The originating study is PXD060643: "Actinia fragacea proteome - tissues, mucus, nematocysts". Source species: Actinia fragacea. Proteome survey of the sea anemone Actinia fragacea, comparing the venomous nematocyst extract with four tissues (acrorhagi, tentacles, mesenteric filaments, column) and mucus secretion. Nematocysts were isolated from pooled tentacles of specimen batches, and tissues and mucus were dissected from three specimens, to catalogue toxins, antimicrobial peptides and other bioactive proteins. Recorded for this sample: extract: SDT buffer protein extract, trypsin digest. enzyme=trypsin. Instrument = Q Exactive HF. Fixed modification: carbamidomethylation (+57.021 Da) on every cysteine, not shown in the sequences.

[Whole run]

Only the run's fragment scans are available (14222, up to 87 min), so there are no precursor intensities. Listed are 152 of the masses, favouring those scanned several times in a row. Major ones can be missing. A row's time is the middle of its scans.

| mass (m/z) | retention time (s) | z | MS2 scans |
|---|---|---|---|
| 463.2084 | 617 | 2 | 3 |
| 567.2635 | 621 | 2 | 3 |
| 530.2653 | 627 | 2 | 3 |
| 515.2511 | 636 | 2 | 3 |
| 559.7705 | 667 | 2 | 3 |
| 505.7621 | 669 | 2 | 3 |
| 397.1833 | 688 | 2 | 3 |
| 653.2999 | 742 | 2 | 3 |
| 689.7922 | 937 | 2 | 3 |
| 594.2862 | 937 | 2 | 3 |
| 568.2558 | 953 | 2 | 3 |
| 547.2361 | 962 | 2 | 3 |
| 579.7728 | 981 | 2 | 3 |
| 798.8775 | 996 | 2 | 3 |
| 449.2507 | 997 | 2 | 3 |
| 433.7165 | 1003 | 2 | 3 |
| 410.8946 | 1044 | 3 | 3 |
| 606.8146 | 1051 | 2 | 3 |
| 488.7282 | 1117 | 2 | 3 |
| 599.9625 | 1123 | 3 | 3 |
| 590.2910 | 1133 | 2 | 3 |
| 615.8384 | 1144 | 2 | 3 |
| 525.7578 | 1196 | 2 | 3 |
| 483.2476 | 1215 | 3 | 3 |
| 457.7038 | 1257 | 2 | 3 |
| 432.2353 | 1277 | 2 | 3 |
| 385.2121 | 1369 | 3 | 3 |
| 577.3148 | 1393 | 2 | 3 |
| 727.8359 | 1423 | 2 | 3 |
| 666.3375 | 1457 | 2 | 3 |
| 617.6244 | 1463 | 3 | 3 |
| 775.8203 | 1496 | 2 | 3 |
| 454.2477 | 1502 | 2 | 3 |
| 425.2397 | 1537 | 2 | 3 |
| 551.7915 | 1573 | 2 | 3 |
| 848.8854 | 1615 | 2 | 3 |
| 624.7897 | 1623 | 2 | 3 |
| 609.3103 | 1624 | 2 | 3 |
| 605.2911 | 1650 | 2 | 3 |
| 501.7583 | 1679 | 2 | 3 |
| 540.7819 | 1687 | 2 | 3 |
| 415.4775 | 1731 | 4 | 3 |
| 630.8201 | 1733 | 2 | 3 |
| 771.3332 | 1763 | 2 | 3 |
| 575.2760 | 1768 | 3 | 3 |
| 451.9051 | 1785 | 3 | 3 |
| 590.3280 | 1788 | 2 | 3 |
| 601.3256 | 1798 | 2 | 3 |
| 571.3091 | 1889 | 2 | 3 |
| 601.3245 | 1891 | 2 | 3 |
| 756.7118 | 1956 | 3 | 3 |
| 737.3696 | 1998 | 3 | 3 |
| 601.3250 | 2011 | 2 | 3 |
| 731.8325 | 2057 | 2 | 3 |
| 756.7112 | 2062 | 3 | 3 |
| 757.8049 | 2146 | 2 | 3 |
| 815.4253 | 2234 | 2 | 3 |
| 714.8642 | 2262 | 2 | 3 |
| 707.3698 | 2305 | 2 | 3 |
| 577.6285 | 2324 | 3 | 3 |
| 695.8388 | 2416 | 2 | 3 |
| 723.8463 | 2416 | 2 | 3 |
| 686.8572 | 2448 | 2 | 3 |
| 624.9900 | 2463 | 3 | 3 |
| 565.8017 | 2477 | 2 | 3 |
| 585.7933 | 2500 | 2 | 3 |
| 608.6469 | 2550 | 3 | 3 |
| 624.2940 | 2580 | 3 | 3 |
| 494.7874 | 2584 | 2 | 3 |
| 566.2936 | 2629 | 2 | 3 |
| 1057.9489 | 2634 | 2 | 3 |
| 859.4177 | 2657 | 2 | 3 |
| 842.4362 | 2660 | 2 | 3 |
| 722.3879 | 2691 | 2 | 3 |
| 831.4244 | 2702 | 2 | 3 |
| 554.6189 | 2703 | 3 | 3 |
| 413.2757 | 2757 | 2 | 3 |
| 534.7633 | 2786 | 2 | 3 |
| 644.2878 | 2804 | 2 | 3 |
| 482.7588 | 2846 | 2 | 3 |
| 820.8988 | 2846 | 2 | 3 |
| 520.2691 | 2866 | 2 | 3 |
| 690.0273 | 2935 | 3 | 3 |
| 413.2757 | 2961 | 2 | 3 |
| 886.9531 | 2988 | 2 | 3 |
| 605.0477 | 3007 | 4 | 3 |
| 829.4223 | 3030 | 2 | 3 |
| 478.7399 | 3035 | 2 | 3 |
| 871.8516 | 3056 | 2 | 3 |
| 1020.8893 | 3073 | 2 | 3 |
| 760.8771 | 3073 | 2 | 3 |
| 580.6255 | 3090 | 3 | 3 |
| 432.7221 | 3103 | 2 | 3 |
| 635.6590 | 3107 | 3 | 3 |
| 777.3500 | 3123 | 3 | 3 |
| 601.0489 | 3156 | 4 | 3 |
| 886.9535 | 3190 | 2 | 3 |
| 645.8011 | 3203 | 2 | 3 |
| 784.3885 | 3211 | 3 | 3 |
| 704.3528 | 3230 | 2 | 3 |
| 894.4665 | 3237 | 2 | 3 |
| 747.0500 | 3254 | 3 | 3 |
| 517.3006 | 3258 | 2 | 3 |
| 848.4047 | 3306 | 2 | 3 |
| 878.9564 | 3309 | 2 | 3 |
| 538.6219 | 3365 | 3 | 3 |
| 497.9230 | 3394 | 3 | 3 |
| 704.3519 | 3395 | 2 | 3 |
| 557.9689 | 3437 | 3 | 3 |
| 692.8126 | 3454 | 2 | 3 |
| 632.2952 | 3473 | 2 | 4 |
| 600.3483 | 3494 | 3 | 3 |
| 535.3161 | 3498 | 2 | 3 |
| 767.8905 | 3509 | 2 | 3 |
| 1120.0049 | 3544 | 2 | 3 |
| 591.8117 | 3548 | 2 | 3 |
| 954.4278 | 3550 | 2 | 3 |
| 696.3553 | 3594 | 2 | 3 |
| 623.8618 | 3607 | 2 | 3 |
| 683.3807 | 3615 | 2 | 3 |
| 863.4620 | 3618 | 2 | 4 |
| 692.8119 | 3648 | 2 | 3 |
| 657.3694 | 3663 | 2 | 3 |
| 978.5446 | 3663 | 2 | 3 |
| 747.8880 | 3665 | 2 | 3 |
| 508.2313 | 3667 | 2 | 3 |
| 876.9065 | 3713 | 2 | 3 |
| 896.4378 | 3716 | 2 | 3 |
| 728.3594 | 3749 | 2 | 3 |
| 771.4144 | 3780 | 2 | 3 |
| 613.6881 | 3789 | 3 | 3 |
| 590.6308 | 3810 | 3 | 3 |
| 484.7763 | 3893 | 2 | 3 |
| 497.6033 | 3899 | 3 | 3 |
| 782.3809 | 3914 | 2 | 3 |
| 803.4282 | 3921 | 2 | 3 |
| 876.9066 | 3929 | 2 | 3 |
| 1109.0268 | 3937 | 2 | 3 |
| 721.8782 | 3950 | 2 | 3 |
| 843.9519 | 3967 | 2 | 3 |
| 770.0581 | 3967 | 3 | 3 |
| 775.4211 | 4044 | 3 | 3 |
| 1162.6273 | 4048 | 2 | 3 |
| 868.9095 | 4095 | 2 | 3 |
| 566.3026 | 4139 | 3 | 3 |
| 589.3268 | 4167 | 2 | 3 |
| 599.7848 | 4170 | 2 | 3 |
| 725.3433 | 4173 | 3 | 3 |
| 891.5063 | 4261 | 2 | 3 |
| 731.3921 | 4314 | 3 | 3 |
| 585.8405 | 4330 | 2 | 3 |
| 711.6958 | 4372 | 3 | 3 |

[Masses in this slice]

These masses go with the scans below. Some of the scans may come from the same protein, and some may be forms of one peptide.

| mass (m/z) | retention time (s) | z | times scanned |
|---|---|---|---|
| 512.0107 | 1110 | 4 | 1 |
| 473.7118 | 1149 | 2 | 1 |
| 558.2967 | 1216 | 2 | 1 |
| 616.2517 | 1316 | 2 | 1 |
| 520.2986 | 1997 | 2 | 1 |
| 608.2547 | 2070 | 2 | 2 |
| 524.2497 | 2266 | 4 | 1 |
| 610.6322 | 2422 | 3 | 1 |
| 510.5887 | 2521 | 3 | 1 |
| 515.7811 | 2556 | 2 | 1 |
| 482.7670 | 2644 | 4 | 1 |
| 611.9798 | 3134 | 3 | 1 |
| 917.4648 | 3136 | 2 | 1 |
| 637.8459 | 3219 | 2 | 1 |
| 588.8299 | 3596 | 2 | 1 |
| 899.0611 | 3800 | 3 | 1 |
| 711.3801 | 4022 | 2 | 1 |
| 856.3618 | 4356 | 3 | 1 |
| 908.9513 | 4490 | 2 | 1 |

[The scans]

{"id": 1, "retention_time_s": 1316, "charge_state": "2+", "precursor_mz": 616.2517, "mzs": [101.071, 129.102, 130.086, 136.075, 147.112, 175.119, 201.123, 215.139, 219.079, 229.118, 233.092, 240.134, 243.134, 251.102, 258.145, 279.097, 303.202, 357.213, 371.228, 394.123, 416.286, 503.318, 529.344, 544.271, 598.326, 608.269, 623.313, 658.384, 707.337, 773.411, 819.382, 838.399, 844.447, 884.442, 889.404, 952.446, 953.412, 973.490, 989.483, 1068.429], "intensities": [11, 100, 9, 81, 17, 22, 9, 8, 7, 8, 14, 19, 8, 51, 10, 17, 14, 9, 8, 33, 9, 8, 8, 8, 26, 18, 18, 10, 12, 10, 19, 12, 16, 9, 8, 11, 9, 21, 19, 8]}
Peak annotations: y1+ (147.112) | y5+ (608.269) | y6+ (707.337) | y8+ (953.412) | y9+ (1068.429) | b2+ (279.097) | b3+ (394.123) | y1-H2O+ (129.102) | y1-NH3+ (130.086) | y2-NH3+ (258.145) | y5-CH4SO+ (544.271) | y8-CH4SO+ (889.404) | a2+ (251.102) | imm(Q) (101.071) | imm(Y) (136.075)
Proposed sequence: YDDMVDAM[Oxidation]QK
Confidence in the match: 0.99
Source protein: 14-3-3-like protein 2 (LOC116301142, A0A6P8IGQ7, Actinia tenebrosa)

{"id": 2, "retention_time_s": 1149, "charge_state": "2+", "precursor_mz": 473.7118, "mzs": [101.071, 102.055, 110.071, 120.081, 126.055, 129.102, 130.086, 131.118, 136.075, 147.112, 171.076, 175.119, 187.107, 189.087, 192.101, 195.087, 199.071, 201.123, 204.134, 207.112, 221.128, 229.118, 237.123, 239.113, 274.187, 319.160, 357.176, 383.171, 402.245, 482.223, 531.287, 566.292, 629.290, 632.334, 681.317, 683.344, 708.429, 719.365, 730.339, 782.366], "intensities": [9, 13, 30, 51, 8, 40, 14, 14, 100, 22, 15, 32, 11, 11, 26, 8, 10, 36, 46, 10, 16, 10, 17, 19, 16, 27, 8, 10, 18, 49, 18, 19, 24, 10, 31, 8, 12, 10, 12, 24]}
Peak annotations: y1+ (147.112) | y2+ (204.134) | y3+ (319.160) | y4+ (482.223) | y5+ (629.290) | y6+ (730.339) | y1-H2O+ (129.102) | y1-NH3+ (130.086) | y2-NH3+ (187.107) | b2-H2O+ (199.071) | a1+ (102.055) | a2+ (189.087) | imm(F) (120.081) | imm(Y) (136.075)
Proposed sequence: ESTFYDGK
Confidence in the match: 0.99
Source protein: S-methyl-5'-thioadenosine phosphorylase (LOC116299159, A0A6P8I522, Actinia tenebrosa)

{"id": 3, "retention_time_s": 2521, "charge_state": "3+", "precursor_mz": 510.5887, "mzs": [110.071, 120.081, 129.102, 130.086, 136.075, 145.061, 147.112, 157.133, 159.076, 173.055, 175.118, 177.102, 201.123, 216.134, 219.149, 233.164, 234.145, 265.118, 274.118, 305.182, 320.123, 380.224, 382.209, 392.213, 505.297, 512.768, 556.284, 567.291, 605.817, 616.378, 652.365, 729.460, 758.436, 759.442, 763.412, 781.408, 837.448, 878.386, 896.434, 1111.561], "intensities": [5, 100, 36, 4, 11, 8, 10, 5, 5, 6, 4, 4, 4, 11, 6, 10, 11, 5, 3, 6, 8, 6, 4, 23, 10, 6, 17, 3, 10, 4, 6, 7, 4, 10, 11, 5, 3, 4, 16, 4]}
Peak annotations: y1+ (147.112) | y2+ (234.145) | y3+ (305.182) | y4+ (392.213) | y5+ (505.297) | y6+ (652.365) | y7+ (781.408) | y8+ (896.434) | y9++ (512.768) | y10+ (1111.561) | y10++ (556.284) | y11++ (605.817) | b2+ (173.055) | b3+ (320.123) | b8+ (878.386) | y1-H2O+ (129.102) | y1-NH3+ (130.086) | y2-H2O+ (216.134) | a2+ (145.061) | int. SA (159.076) | int. LS (201.123) | imm(F) (120.081)
Proposed sequence: DGFVSKDEFLSASK
Confidence in the match: 0.99
Source protein: Nucleobindin-2-like (LOC116300255, A0A6P8IEY0, Actinia tenebrosa)

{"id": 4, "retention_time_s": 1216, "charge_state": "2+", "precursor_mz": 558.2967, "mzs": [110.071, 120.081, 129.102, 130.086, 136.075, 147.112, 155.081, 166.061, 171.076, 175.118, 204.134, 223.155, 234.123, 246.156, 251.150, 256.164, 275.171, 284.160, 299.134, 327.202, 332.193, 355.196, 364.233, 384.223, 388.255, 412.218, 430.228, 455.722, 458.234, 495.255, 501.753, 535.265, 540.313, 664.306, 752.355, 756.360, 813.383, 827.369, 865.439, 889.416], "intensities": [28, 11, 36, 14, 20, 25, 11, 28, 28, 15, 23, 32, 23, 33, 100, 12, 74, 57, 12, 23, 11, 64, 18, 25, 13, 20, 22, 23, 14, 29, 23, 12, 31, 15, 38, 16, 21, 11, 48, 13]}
Peak annotations: y1+ (147.112) | y2+ (275.171) | y3+ (332.193) | y4+ (495.255) | y7+ (752.355) | y8+ (865.439) | y9++ (501.753) | b2+ (251.150) | b3+ (364.233) | y1-H2O+ (129.102) | y1-NH3+ (130.086) | a2+ (223.155) | int. IAA (256.164) | imm(H) (110.071) | imm(Y) (136.075)
Proposed sequence: LHIAADYGQK
Confidence in the match: 0.99
Source protein: Myotrophin-like (LOC116286781, A0A6P8GY91, Actinia tenebrosa)

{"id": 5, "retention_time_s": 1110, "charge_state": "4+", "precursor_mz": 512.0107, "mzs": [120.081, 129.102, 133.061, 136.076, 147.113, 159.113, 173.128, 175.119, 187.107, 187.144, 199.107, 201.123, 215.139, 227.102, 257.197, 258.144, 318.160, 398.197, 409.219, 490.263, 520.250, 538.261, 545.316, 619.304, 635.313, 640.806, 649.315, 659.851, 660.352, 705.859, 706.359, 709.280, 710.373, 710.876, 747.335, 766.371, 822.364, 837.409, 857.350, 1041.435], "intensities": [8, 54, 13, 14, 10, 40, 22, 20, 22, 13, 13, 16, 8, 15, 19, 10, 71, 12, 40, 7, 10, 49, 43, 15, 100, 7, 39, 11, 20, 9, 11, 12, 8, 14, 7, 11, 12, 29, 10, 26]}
Peak annotations: y1+ (175.119) | y3+ (409.219) | y4+ (538.261) | y5+ (635.313) | y5++ (318.160) | b2+ (257.197) | b2++ (129.102) | b11++ (649.315) | b12++ (705.859) | y4-H2O+ (520.250) | b11-NH3++ (640.806) | int. PE-CO (199.107) | int. PE (227.102) | int. EK (258.144) | imm(Y) (136.076) | b12++ isotope (706.359)
Proposed sequence: KKPSPEKEEEDLPEYAR
Confidence in the match: 0.90
Source protein: Nucleobindin-2-like (LOC116300255, A0A6P8IEY0, Actinia tenebrosa)

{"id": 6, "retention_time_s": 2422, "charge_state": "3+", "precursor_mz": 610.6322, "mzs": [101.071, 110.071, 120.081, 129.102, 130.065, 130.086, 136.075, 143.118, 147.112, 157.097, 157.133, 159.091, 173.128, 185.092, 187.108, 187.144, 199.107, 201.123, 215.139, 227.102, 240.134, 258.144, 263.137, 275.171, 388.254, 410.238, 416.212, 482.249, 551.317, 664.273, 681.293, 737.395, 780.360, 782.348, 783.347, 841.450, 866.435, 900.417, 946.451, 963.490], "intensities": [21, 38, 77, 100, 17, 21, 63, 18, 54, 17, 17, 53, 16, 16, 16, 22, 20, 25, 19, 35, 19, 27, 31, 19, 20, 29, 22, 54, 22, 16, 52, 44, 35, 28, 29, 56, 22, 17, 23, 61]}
Peak annotations: y1+ (147.112) | y2+ (275.171) | y3+ (388.254) | y4+ (551.317) | y5+ (737.395) | y6+ (866.435) | y7+ (963.490) | y7++ (482.249) | b2+ (157.097) | b7+ (681.293) | b8+ (780.360) | y1-NH3+ (130.086) | y2-NH3+ (258.144) | b7-NH3+ (664.273) | a2+ (129.102) | int. SP (185.092) | int. VS (187.108) | int. PE-CO (199.107) | int. PE (227.102) | imm(Q) (101.071) | imm(H) (110.071) | imm(Y) (136.075) | imm(W) (159.091)
Proposed sequence: VGHDNTGVSPEWYLQK
Confidence in the match: 0.99
Source protein: Lipoxygenase homology domain-containing protein 1-like (LOC116308302, A0A6P8J4E4, Actinia tenebrosa)

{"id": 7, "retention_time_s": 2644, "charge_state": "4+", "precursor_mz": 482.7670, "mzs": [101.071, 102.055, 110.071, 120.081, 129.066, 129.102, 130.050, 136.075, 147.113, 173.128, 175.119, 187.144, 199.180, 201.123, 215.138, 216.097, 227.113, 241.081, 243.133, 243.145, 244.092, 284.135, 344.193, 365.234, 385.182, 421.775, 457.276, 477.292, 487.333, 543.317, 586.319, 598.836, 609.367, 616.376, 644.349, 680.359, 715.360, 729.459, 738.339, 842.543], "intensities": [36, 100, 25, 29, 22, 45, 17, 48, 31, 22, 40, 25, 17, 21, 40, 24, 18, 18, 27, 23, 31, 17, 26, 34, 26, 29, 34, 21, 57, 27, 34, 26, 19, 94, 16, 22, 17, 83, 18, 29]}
Peak annotations: no assignments
Proposed sequence: not identified

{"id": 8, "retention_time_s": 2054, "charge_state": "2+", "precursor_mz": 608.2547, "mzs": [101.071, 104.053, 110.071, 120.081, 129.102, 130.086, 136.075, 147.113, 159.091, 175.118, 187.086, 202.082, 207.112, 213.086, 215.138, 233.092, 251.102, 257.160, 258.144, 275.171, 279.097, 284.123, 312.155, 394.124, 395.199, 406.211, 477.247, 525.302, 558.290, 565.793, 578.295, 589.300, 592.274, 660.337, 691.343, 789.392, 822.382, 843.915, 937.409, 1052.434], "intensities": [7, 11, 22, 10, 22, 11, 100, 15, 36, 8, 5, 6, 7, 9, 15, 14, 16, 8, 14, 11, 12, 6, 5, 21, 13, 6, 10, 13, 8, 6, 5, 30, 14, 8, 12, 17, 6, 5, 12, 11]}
Against scan 1, this peptide measures about 15.99 Da lighter. The peaks in common include scan 1's b2+, b3+ and y1+. Shifted by that mass: that scan's y5+ to 592.274, y6+ to 691.343, y8+ to 937.409, y9+ to 1052.434.
Peak annotations: y1+ (147.113) | y2+ (275.171) | y3+ (406.211) | y4+ (477.247) | y5+ (592.274) | y6+ (691.343) | y7+ (822.382) | y8+ (937.409) | y9+ (1052.434) | b2+ (279.097) | b3+ (394.124) | y1-H2O+ (129.102) | y1-NH3+ (130.086) | y2-H2O+ (257.160) | y2-NH3+ (258.144) | a2+ (251.102) | imm(Q) (101.071) | imm(M) (104.053) | imm(Y) (136.075)
Proposed sequence: YDDMVDAMQK
Confidence in the match: 0.99
Source protein: 14-3-3-like protein 2 (LOC116301142, A0A6P8IGQ7, Actinia tenebrosa)

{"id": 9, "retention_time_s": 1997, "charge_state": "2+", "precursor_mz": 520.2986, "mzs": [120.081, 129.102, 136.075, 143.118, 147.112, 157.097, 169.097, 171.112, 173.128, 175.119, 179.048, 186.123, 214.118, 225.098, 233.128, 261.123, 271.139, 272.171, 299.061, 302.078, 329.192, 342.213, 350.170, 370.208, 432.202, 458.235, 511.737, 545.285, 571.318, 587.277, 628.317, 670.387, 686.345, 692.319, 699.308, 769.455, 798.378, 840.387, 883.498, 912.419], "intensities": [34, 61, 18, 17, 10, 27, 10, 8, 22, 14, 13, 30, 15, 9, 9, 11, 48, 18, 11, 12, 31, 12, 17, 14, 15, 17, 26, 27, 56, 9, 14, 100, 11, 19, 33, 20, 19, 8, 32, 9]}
Peak annotations: y1+ (175.119) | y2+ (272.171) | y3+ (329.192) | y4+ (458.235) | y5+ (571.318) | y6+ (670.387) | y7+ (769.455) | y8+ (883.498) | b2+ (157.097) | b3+ (271.139) | b4+ (370.208) | a2+ (129.102) | a4+ (342.213) | int. VN-CO (186.123) | int. VN (214.118)
Proposed sequence: GVNVVIEGPR
Confidence in the match: 0.99
Source protein: S-methyl-5'-thioadenosine phosphorylase (LOC116299159, A0A6P8I522, Actinia tenebrosa)

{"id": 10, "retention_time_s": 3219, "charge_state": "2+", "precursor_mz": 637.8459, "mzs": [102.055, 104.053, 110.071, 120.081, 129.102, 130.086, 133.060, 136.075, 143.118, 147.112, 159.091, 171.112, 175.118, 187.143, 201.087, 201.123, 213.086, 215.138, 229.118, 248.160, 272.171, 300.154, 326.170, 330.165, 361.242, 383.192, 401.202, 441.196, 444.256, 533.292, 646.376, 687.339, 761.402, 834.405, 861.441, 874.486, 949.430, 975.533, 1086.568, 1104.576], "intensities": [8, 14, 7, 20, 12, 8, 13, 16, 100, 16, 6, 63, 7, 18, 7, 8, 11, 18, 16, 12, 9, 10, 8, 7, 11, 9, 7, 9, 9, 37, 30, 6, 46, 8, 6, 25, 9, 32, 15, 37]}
Peak annotations: y1+ (147.112) | y2+ (248.160) | y3+ (361.242) | y5+ (533.292) | y6+ (646.376) | y7+ (761.402) | y8+ (874.486) | y9+ (975.533) | y10+ (1104.576) | b2+ (171.112) | b3+ (300.154) | b4+ (401.202) | y1-H2O+ (129.102) | y1-NH3+ (130.086) | y10-H2O+ (1086.568) | b4-H2O+ (383.192) | a2+ (143.118) | int. TL-CO (187.143) | int. VE-CO (201.123) | int. TL (215.138) | int. VE (229.118) | int. VET (330.165) | imm(E) (102.055)
Proposed sequence: AVETLDIGDLTK
Confidence in the match: 0.99
Source protein: Lipoxygenase homology domain-containing protein 1-like (LOC116308302, A0A6P8J4E4, Actinia tenebrosa)

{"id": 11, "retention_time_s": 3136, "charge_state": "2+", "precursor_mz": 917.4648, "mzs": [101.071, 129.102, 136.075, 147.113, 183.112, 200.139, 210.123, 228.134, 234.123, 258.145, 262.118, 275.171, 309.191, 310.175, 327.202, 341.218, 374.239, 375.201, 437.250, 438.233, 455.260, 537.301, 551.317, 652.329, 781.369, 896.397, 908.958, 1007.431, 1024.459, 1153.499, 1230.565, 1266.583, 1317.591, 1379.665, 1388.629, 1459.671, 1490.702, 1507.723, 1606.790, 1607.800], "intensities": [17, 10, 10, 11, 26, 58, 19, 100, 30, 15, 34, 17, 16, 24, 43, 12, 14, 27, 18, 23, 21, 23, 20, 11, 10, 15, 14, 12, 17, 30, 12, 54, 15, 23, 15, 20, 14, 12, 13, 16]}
Peak annotations: y1+ (147.113) | y2+ (275.171) | y3+ (374.239) | y4+ (537.301) | y5+ (652.329) | y6+ (781.369) | y7+ (896.397) | y8+ (1024.459) | y9+ (1153.499) | y10+ (1266.583) | y11+ (1379.665) | y12+ (1507.723) | y13+ (1606.790) | b2+ (228.134) | b3+ (327.202) | b4+ (455.260) | y1-H2O+ (129.102) | y2-NH3+ (258.145) | y8-NH3+ (1007.431) | y12-NH3+ (1490.702) | b2-H2O+ (210.123) | b3-H2O+ (309.191) | b3-NH3+ (310.175) | b4-H2O+ (437.250) | b4-NH3+ (438.233) | b5-NH3+ (551.317) | a1+ (101.071) | a2+ (200.139) | precursor-NH3++ (908.958) | int. VQI (341.218) | imm(Y) (136.075) | y13+ isotope (1607.800)
Proposed sequence: QVVQILEQDEDYVQK
Confidence in the match: 0.99
Source protein: Nucleobindin-2-like (LOC116300255, A0A6P8IEY0, Actinia tenebrosa)

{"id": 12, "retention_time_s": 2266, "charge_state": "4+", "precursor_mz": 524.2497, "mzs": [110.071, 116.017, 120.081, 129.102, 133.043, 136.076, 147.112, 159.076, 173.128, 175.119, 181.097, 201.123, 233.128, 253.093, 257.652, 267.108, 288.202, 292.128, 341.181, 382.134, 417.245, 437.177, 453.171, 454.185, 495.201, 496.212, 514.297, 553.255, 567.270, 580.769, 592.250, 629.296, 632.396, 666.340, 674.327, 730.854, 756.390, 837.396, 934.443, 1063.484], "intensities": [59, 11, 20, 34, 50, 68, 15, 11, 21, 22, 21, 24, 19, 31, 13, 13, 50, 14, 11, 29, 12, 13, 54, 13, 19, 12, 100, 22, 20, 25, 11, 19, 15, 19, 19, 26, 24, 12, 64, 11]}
Peak annotations: y1+ (175.119) | y2+ (288.202) | y3+ (417.245) | y4+ (514.297) | y4++ (257.652) | y5+ (674.327) | y6+ (837.396) | y7+ (934.443) | y8+ (1063.484) | b5+ (553.255) | b6+ (666.340) | b10++ (580.769) | b11++ (629.296) | a2+ (129.102) | int. HE (267.108) | int. GVCH (454.185) | int. PMHE (495.201) | int. PMHEP (592.250) | imm(H) (110.071) | imm(C(cam)) (133.043) | imm(Y) (136.076)
Proposed sequence: VGVCHIPMHEPYCPELR
Confidence in the match: 0.99
Source protein: S-methyl-5'-thioadenosine phosphorylase (LOC116299159, A0A6P8I522, Actinia tenebrosa)

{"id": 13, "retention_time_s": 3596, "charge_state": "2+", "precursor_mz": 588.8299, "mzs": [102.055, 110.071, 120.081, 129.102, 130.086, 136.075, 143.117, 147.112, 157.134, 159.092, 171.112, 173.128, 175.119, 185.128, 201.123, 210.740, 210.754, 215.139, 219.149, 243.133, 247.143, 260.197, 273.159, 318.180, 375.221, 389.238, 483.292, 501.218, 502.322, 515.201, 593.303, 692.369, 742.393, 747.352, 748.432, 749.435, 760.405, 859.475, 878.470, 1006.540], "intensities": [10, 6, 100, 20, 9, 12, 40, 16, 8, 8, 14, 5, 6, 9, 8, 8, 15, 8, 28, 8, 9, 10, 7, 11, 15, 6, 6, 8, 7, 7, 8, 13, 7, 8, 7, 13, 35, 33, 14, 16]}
Peak annotations: y1+ (147.112) | y2+ (260.197) | y3+ (389.238) | y4+ (502.322) | y6+ (760.405) | y7+ (859.475) | y8+ (1006.540) | b2+ (171.112) | b3+ (318.180) | y1-H2O+ (129.102) | y1-NH3+ (130.086) | y6-H2O+ (742.393) | a2+ (143.117) | int. EI-CO (215.139) | int. FV-CO (219.149) | int. EI (243.133) | int. FV (247.143) | int. EEIE (501.218) | imm(E) (102.055) | imm(F) (120.081)
Proposed sequence: GLFVEEIEIK
Confidence in the match: 0.99
Source protein: Lipoxygenase homology domain-containing protein 1-like (LOC116308302, A0A6P8J4E4, Actinia tenebrosa)

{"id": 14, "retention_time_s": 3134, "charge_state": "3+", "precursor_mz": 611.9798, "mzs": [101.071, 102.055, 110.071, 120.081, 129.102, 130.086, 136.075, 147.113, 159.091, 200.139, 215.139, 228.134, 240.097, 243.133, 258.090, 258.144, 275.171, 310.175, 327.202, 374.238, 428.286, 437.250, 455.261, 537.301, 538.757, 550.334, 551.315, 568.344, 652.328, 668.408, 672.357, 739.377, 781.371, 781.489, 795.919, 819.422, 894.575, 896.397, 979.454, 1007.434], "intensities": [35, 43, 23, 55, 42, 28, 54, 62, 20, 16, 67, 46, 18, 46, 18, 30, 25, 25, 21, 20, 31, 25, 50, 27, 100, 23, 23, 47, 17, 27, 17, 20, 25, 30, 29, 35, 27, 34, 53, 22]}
Same neutral mass as scan 11, at another charge and at about the same time. Shared peaks include that scan's b4+, y1+, y2+, y3+, y4+, y5+, y6+ and y7+.
Peak annotations: y1+ (147.113) | y2+ (275.171) | y3+ (374.238) | y4+ (537.301) | y5+ (652.328) | y6+ (781.371) | y7+ (896.397) | b2+ (228.134) | b3+ (327.202) | b4+ (455.261) | b5+ (568.344) | y1-H2O+ (129.102) | y1-NH3+ (130.086) | y2-NH3+ (258.144) | y8-NH3+ (1007.434) | b3-NH3+ (310.175) | b4-H2O+ (437.250) | b5-H2O+ (550.334) | b5-NH3+ (551.315) | a1+ (101.071) | a2+ (200.139) | int. LE-CO (215.139) | int. LE (243.133) | imm(E) (102.055) | imm(Y) (136.075)
Proposed sequence: QVVQILEQDEDYVQK
Confidence in the match: 0.99
Source protein: Nucleobindin-2-like (LOC116300255, A0A6P8IEY0, Actinia tenebrosa)

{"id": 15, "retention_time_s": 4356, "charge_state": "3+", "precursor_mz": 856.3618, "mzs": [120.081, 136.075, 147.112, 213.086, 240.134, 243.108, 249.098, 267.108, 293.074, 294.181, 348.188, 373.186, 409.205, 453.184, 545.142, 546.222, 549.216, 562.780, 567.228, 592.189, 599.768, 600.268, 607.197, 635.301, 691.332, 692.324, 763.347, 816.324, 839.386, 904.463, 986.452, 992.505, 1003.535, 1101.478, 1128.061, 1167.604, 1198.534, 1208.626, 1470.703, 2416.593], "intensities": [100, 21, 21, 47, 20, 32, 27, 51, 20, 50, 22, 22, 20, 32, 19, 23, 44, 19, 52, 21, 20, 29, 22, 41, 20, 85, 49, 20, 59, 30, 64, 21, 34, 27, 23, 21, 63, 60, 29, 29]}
Peak annotations: y1+ (147.112) | y2+ (294.181) | y3+ (409.205) | y5+ (635.301) | y6+ (692.324) | y7+ (839.386) | y8+ (986.452) | y9+ (1101.478) | y10+ (1198.534) | y10++ (599.768) | b2+ (267.108) | b3+ (453.184) | b4+ (567.228) | b6+ (763.347) | b2-H2O+ (249.098) | b4-H2O+ (549.216) | int. PD (213.086) | imm(F) (120.081) | y10++ isotope (600.268)
Proposed sequence: EHWNPVFDDDNPDFFGPEDFK
Confidence in the match: 0.99
Source protein: Nucleobindin-2-like (LOC116300255, A0A6P8IEY0, Actinia tenebrosa)

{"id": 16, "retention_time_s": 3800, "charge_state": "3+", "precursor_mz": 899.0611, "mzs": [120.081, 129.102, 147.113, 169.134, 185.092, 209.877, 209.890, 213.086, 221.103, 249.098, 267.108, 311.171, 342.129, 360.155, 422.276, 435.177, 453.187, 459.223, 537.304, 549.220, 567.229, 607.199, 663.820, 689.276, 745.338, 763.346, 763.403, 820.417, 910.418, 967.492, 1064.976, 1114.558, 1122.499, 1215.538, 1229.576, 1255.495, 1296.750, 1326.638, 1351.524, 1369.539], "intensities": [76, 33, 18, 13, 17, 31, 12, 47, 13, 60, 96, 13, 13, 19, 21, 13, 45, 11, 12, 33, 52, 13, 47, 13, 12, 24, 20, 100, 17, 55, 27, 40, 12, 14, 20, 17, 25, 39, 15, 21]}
Compared with scan 15, the neutral mass is about 128.10 Da heavier. The peaks in common include that scan's b2+, b3+, b4+, b6+ and y1+. Moved by the same mass: scan 15's y2+ to 422.276 (y3+ here), y3+ to 537.304 (y4+ here), y5+ to 763.403 (y6+ here), y6+ to 820.417 (y7+ here), y7+ to 967.492 (y8+ here).
Peak annotations: y1+ (147.113) | y3+ (422.276) | y4+ (537.304) | y6+ (763.403) | y7+ (820.417) | y8+ (967.492) | y9+ (1114.558) | y10+ (1229.576) | y11+ (1326.638) | y11++ (663.820) | y18++ (1064.976) | b2+ (267.108) | b3+ (453.187) | b4+ (567.229) | b6+ (763.346) | b7+ (910.418) | b10+ (1255.495) | b11+ (1369.539) | y1-H2O+ (129.102) | b2-H2O+ (249.098) | b3-H2O+ (435.177) | b4-H2O+ (549.220) | b6-H2O+ (745.338) | b11-H2O+ (1351.524) | int. PD-CO (185.092) | int. PD (213.086) | int. NPV (311.171) | int. PED (342.129) | int. PDF (360.155) | int. PVFD (459.223) | int. PVFDDD (689.276) | imm(F) (120.081)
Proposed sequence: EHWNPVFDDDNPDFFGPEDFKK
Confidence in the match: 0.99
Source protein: Nucleobindin-2-like (LOC116300255, A0A6P8IEY0, Actinia tenebrosa)

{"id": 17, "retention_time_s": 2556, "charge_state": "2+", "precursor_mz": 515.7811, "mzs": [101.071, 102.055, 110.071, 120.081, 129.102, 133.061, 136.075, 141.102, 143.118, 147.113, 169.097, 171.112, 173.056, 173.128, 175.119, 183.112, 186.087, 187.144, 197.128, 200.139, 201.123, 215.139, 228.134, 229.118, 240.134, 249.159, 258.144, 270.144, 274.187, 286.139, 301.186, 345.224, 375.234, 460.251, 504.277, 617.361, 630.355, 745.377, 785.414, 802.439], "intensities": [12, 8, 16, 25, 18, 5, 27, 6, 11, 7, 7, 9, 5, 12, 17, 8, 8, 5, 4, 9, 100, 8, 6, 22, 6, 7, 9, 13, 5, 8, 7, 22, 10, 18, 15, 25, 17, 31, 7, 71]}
Peak annotations: y1+ (175.119) | y3+ (375.234) | y4+ (504.277) | y5+ (617.361) | y7+ (802.439) | b2+ (229.118) | b3+ (286.139) | y7-NH3+ (785.414) | a2+ (201.123) | a3+ (258.144) | int. IG-CO (143.118) | int. IG (171.112) | int. GQ (186.087) | imm(Q) (101.071) | imm(E) (102.055)
Proposed sequence: DIGQLESIR
Confidence in the match: 0.99
Source protein: Lipoxygenase homology domain-containing protein 1-like (LOC116308302, A0A6P8J4E4, Actinia tenebrosa)

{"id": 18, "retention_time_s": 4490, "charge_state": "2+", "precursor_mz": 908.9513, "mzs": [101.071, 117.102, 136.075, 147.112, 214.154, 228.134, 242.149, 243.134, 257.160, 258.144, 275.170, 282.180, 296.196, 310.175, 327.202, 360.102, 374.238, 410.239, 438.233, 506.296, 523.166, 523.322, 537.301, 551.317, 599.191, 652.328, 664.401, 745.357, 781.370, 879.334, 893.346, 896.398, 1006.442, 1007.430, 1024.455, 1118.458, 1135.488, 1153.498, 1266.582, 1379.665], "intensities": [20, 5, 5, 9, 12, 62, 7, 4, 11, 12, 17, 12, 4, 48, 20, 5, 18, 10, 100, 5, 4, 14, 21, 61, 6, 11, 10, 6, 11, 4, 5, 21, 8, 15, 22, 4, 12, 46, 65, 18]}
Relative to scan 11, this peptide measures about 17.03 Da lighter. Shared peaks include scan 11's y4+, y5+, y6+, y7+, y8+, y9+, y10+ and y11+. Moved by the same mass: that scan's b3+ to 310.175, b4+ to 438.233.
Peak annotations: y1+ (147.112) | y2+ (275.170) | y3+ (374.238) | y4+ (537.301) | y5+ (652.328) | y6+ (781.370) | y7+ (896.398) | y8+ (1024.455) | y9+ (1153.498) | y10+ (1266.582) | y11+ (1379.665) | b3+ (310.175) | b4+ (438.233) | b5+ (551.317) | b6+ (664.401) | y2-H2O+ (257.160) | y2-NH3+ (258.144) | y8-H2O+ (1006.442) | y8-NH3+ (1007.430) | y9-H2O+ (1135.488) | y12-H2O++ (745.357) | a3+ (282.180) | a4+ (410.239) | a5+ (523.322) | int. QI-CO (214.154) | int. VQ (228.134) | int. QI (242.149) | int. LE (243.134) | int. VVQ (327.202) | int. DED (360.102) | int. DEDY (523.166) | imm(Q) (101.071) | imm(Y) (136.075)
Proposed sequence: [Gln->pyro-Glu]-QVVQILEQDEDYVQK
Confidence in the match: 0.99
Source protein: Nucleobindin-2-like (LOC116300255, A0A6P8IEY0, Actinia tenebrosa)

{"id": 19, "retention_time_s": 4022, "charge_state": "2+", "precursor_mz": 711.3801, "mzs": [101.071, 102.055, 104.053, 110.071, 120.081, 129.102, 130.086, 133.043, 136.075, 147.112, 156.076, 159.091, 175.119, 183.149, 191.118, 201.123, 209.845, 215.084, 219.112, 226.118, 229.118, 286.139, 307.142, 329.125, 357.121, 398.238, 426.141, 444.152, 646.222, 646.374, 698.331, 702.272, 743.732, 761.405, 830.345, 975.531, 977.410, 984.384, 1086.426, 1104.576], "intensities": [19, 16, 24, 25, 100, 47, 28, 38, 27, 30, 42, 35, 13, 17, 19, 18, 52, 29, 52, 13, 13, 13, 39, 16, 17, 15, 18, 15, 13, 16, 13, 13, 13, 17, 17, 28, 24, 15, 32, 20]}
Against scan 10, this peptide measures about 147.07 Da heavier. Shared peaks include scan 10's y1+, y6+, y7+, y9+ and y10+.
Peak annotations: y1+ (147.112) | y6+ (646.374) | y7+ (761.405) | y9+ (975.531) | y10+ (1104.576) | b2+ (219.112) | y1-H2O+ (129.102) | y1-NH3+ (130.086) | a2+ (191.118) | int. DIG (286.139) | imm(E) (102.055) | imm(F) (120.081)
Proposed sequence: FAVETLDIGDLTK
Confidence in the match: 0.99
Source protein: Lipoxygenase homology domain-containing protein 1-like (LOC116308302, A0A6P8J4E4, Actinia tenebrosa)

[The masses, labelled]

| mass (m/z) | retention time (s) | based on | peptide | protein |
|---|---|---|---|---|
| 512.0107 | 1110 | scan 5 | KKPSPEKEEEDLPEYAR | Nucleobindin-2-like (A0A6P8IEY0) |
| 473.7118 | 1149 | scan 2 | ESTFYDGK | S-methyl-5'-thioadenosine phosphorylase (A0A6P8I522) |
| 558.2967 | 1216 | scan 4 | LHIAADYGQK | Myotrophin-like (A0A6P8GY91) |
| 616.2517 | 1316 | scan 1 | YDDMVDAM[Oxidation]QK | 14-3-3-like protein 2 (A0A6P8IGQ7) |
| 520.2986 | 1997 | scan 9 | GVNVVIEGPR | S-methyl-5'-thioadenosine phosphorylase (A0A6P8I522) |
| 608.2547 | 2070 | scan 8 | YDDMVDAMQK | 14-3-3-like protein 2 (A0A6P8IGQ7) |
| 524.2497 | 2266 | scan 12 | VGVCHIPMHEPYCPELR | S-methyl-5'-thioadenosine phosphorylase (A0A6P8I522) |
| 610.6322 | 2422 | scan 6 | VGHDNTGVSPEWYLQK | Lipoxygenase homology domain-containing protein 1-like (A0A6P8J4E4) |
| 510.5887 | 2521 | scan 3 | DGFVSKDEFLSASK | Nucleobindin-2-like (A0A6P8IEY0) |
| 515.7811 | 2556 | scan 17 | DIGQLESIR | Lipoxygenase homology domain-containing protein 1-like (A0A6P8J4E4) |
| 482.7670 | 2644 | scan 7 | unlabelled | - |
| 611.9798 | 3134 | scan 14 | QVVQILEQDEDYVQK | Nucleobindin-2-like (A0A6P8IEY0) |
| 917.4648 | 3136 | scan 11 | QVVQILEQDEDYVQK | Nucleobindin-2-like (A0A6P8IEY0) |
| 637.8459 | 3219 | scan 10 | AVETLDIGDLTK | Lipoxygenase homology domain-containing protein 1-like (A0A6P8J4E4) |
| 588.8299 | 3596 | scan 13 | GLFVEEIEIK | Lipoxygenase homology domain-containing protein 1-like (A0A6P8J4E4) |
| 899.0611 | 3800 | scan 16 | EHWNPVFDDDNPDFFGPEDFKK | Nucleobindin-2-like (A0A6P8IEY0) |
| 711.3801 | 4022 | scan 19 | FAVETLDIGDLTK | Lipoxygenase homology domain-containing protein 1-like (A0A6P8J4E4) |
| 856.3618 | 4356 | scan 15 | EHWNPVFDDDNPDFFGPEDFK | Nucleobindin-2-like (A0A6P8IEY0) |
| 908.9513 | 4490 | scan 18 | [Gln->pyro-Glu]-QVVQILEQDEDYVQK | Nucleobindin-2-like (A0A6P8IEY0) |

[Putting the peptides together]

- Scans 2, 9 and 12: 3 peptides of S-methyl-5'-thioadenosine phosphorylase (LOC116299159, A0A6P8I522, Actinia tenebrosa). These scans cover residues 117-124, 129-145 and 163-172 of its 279 residues.
- Scans 3, 5, 11, 14, 15, 16 and 18: 5 peptides of Nucleobindin-2-like (LOC116300255, A0A6P8IEY0, Actinia tenebrosa). These scans cover residues 28-44, 48-62, 120-141 and 295-308 of its 373 residues.
- Scans 6, 10, 13, 17 and 19: 5 peptides of Lipoxygenase homology domain-containing protein 1-like (LOC116308302, A0A6P8J4E4, Actinia tenebrosa). These scans cover residues 892-901, 996-1008, 1243-1258 and 1359-1367 of its 2472 residues.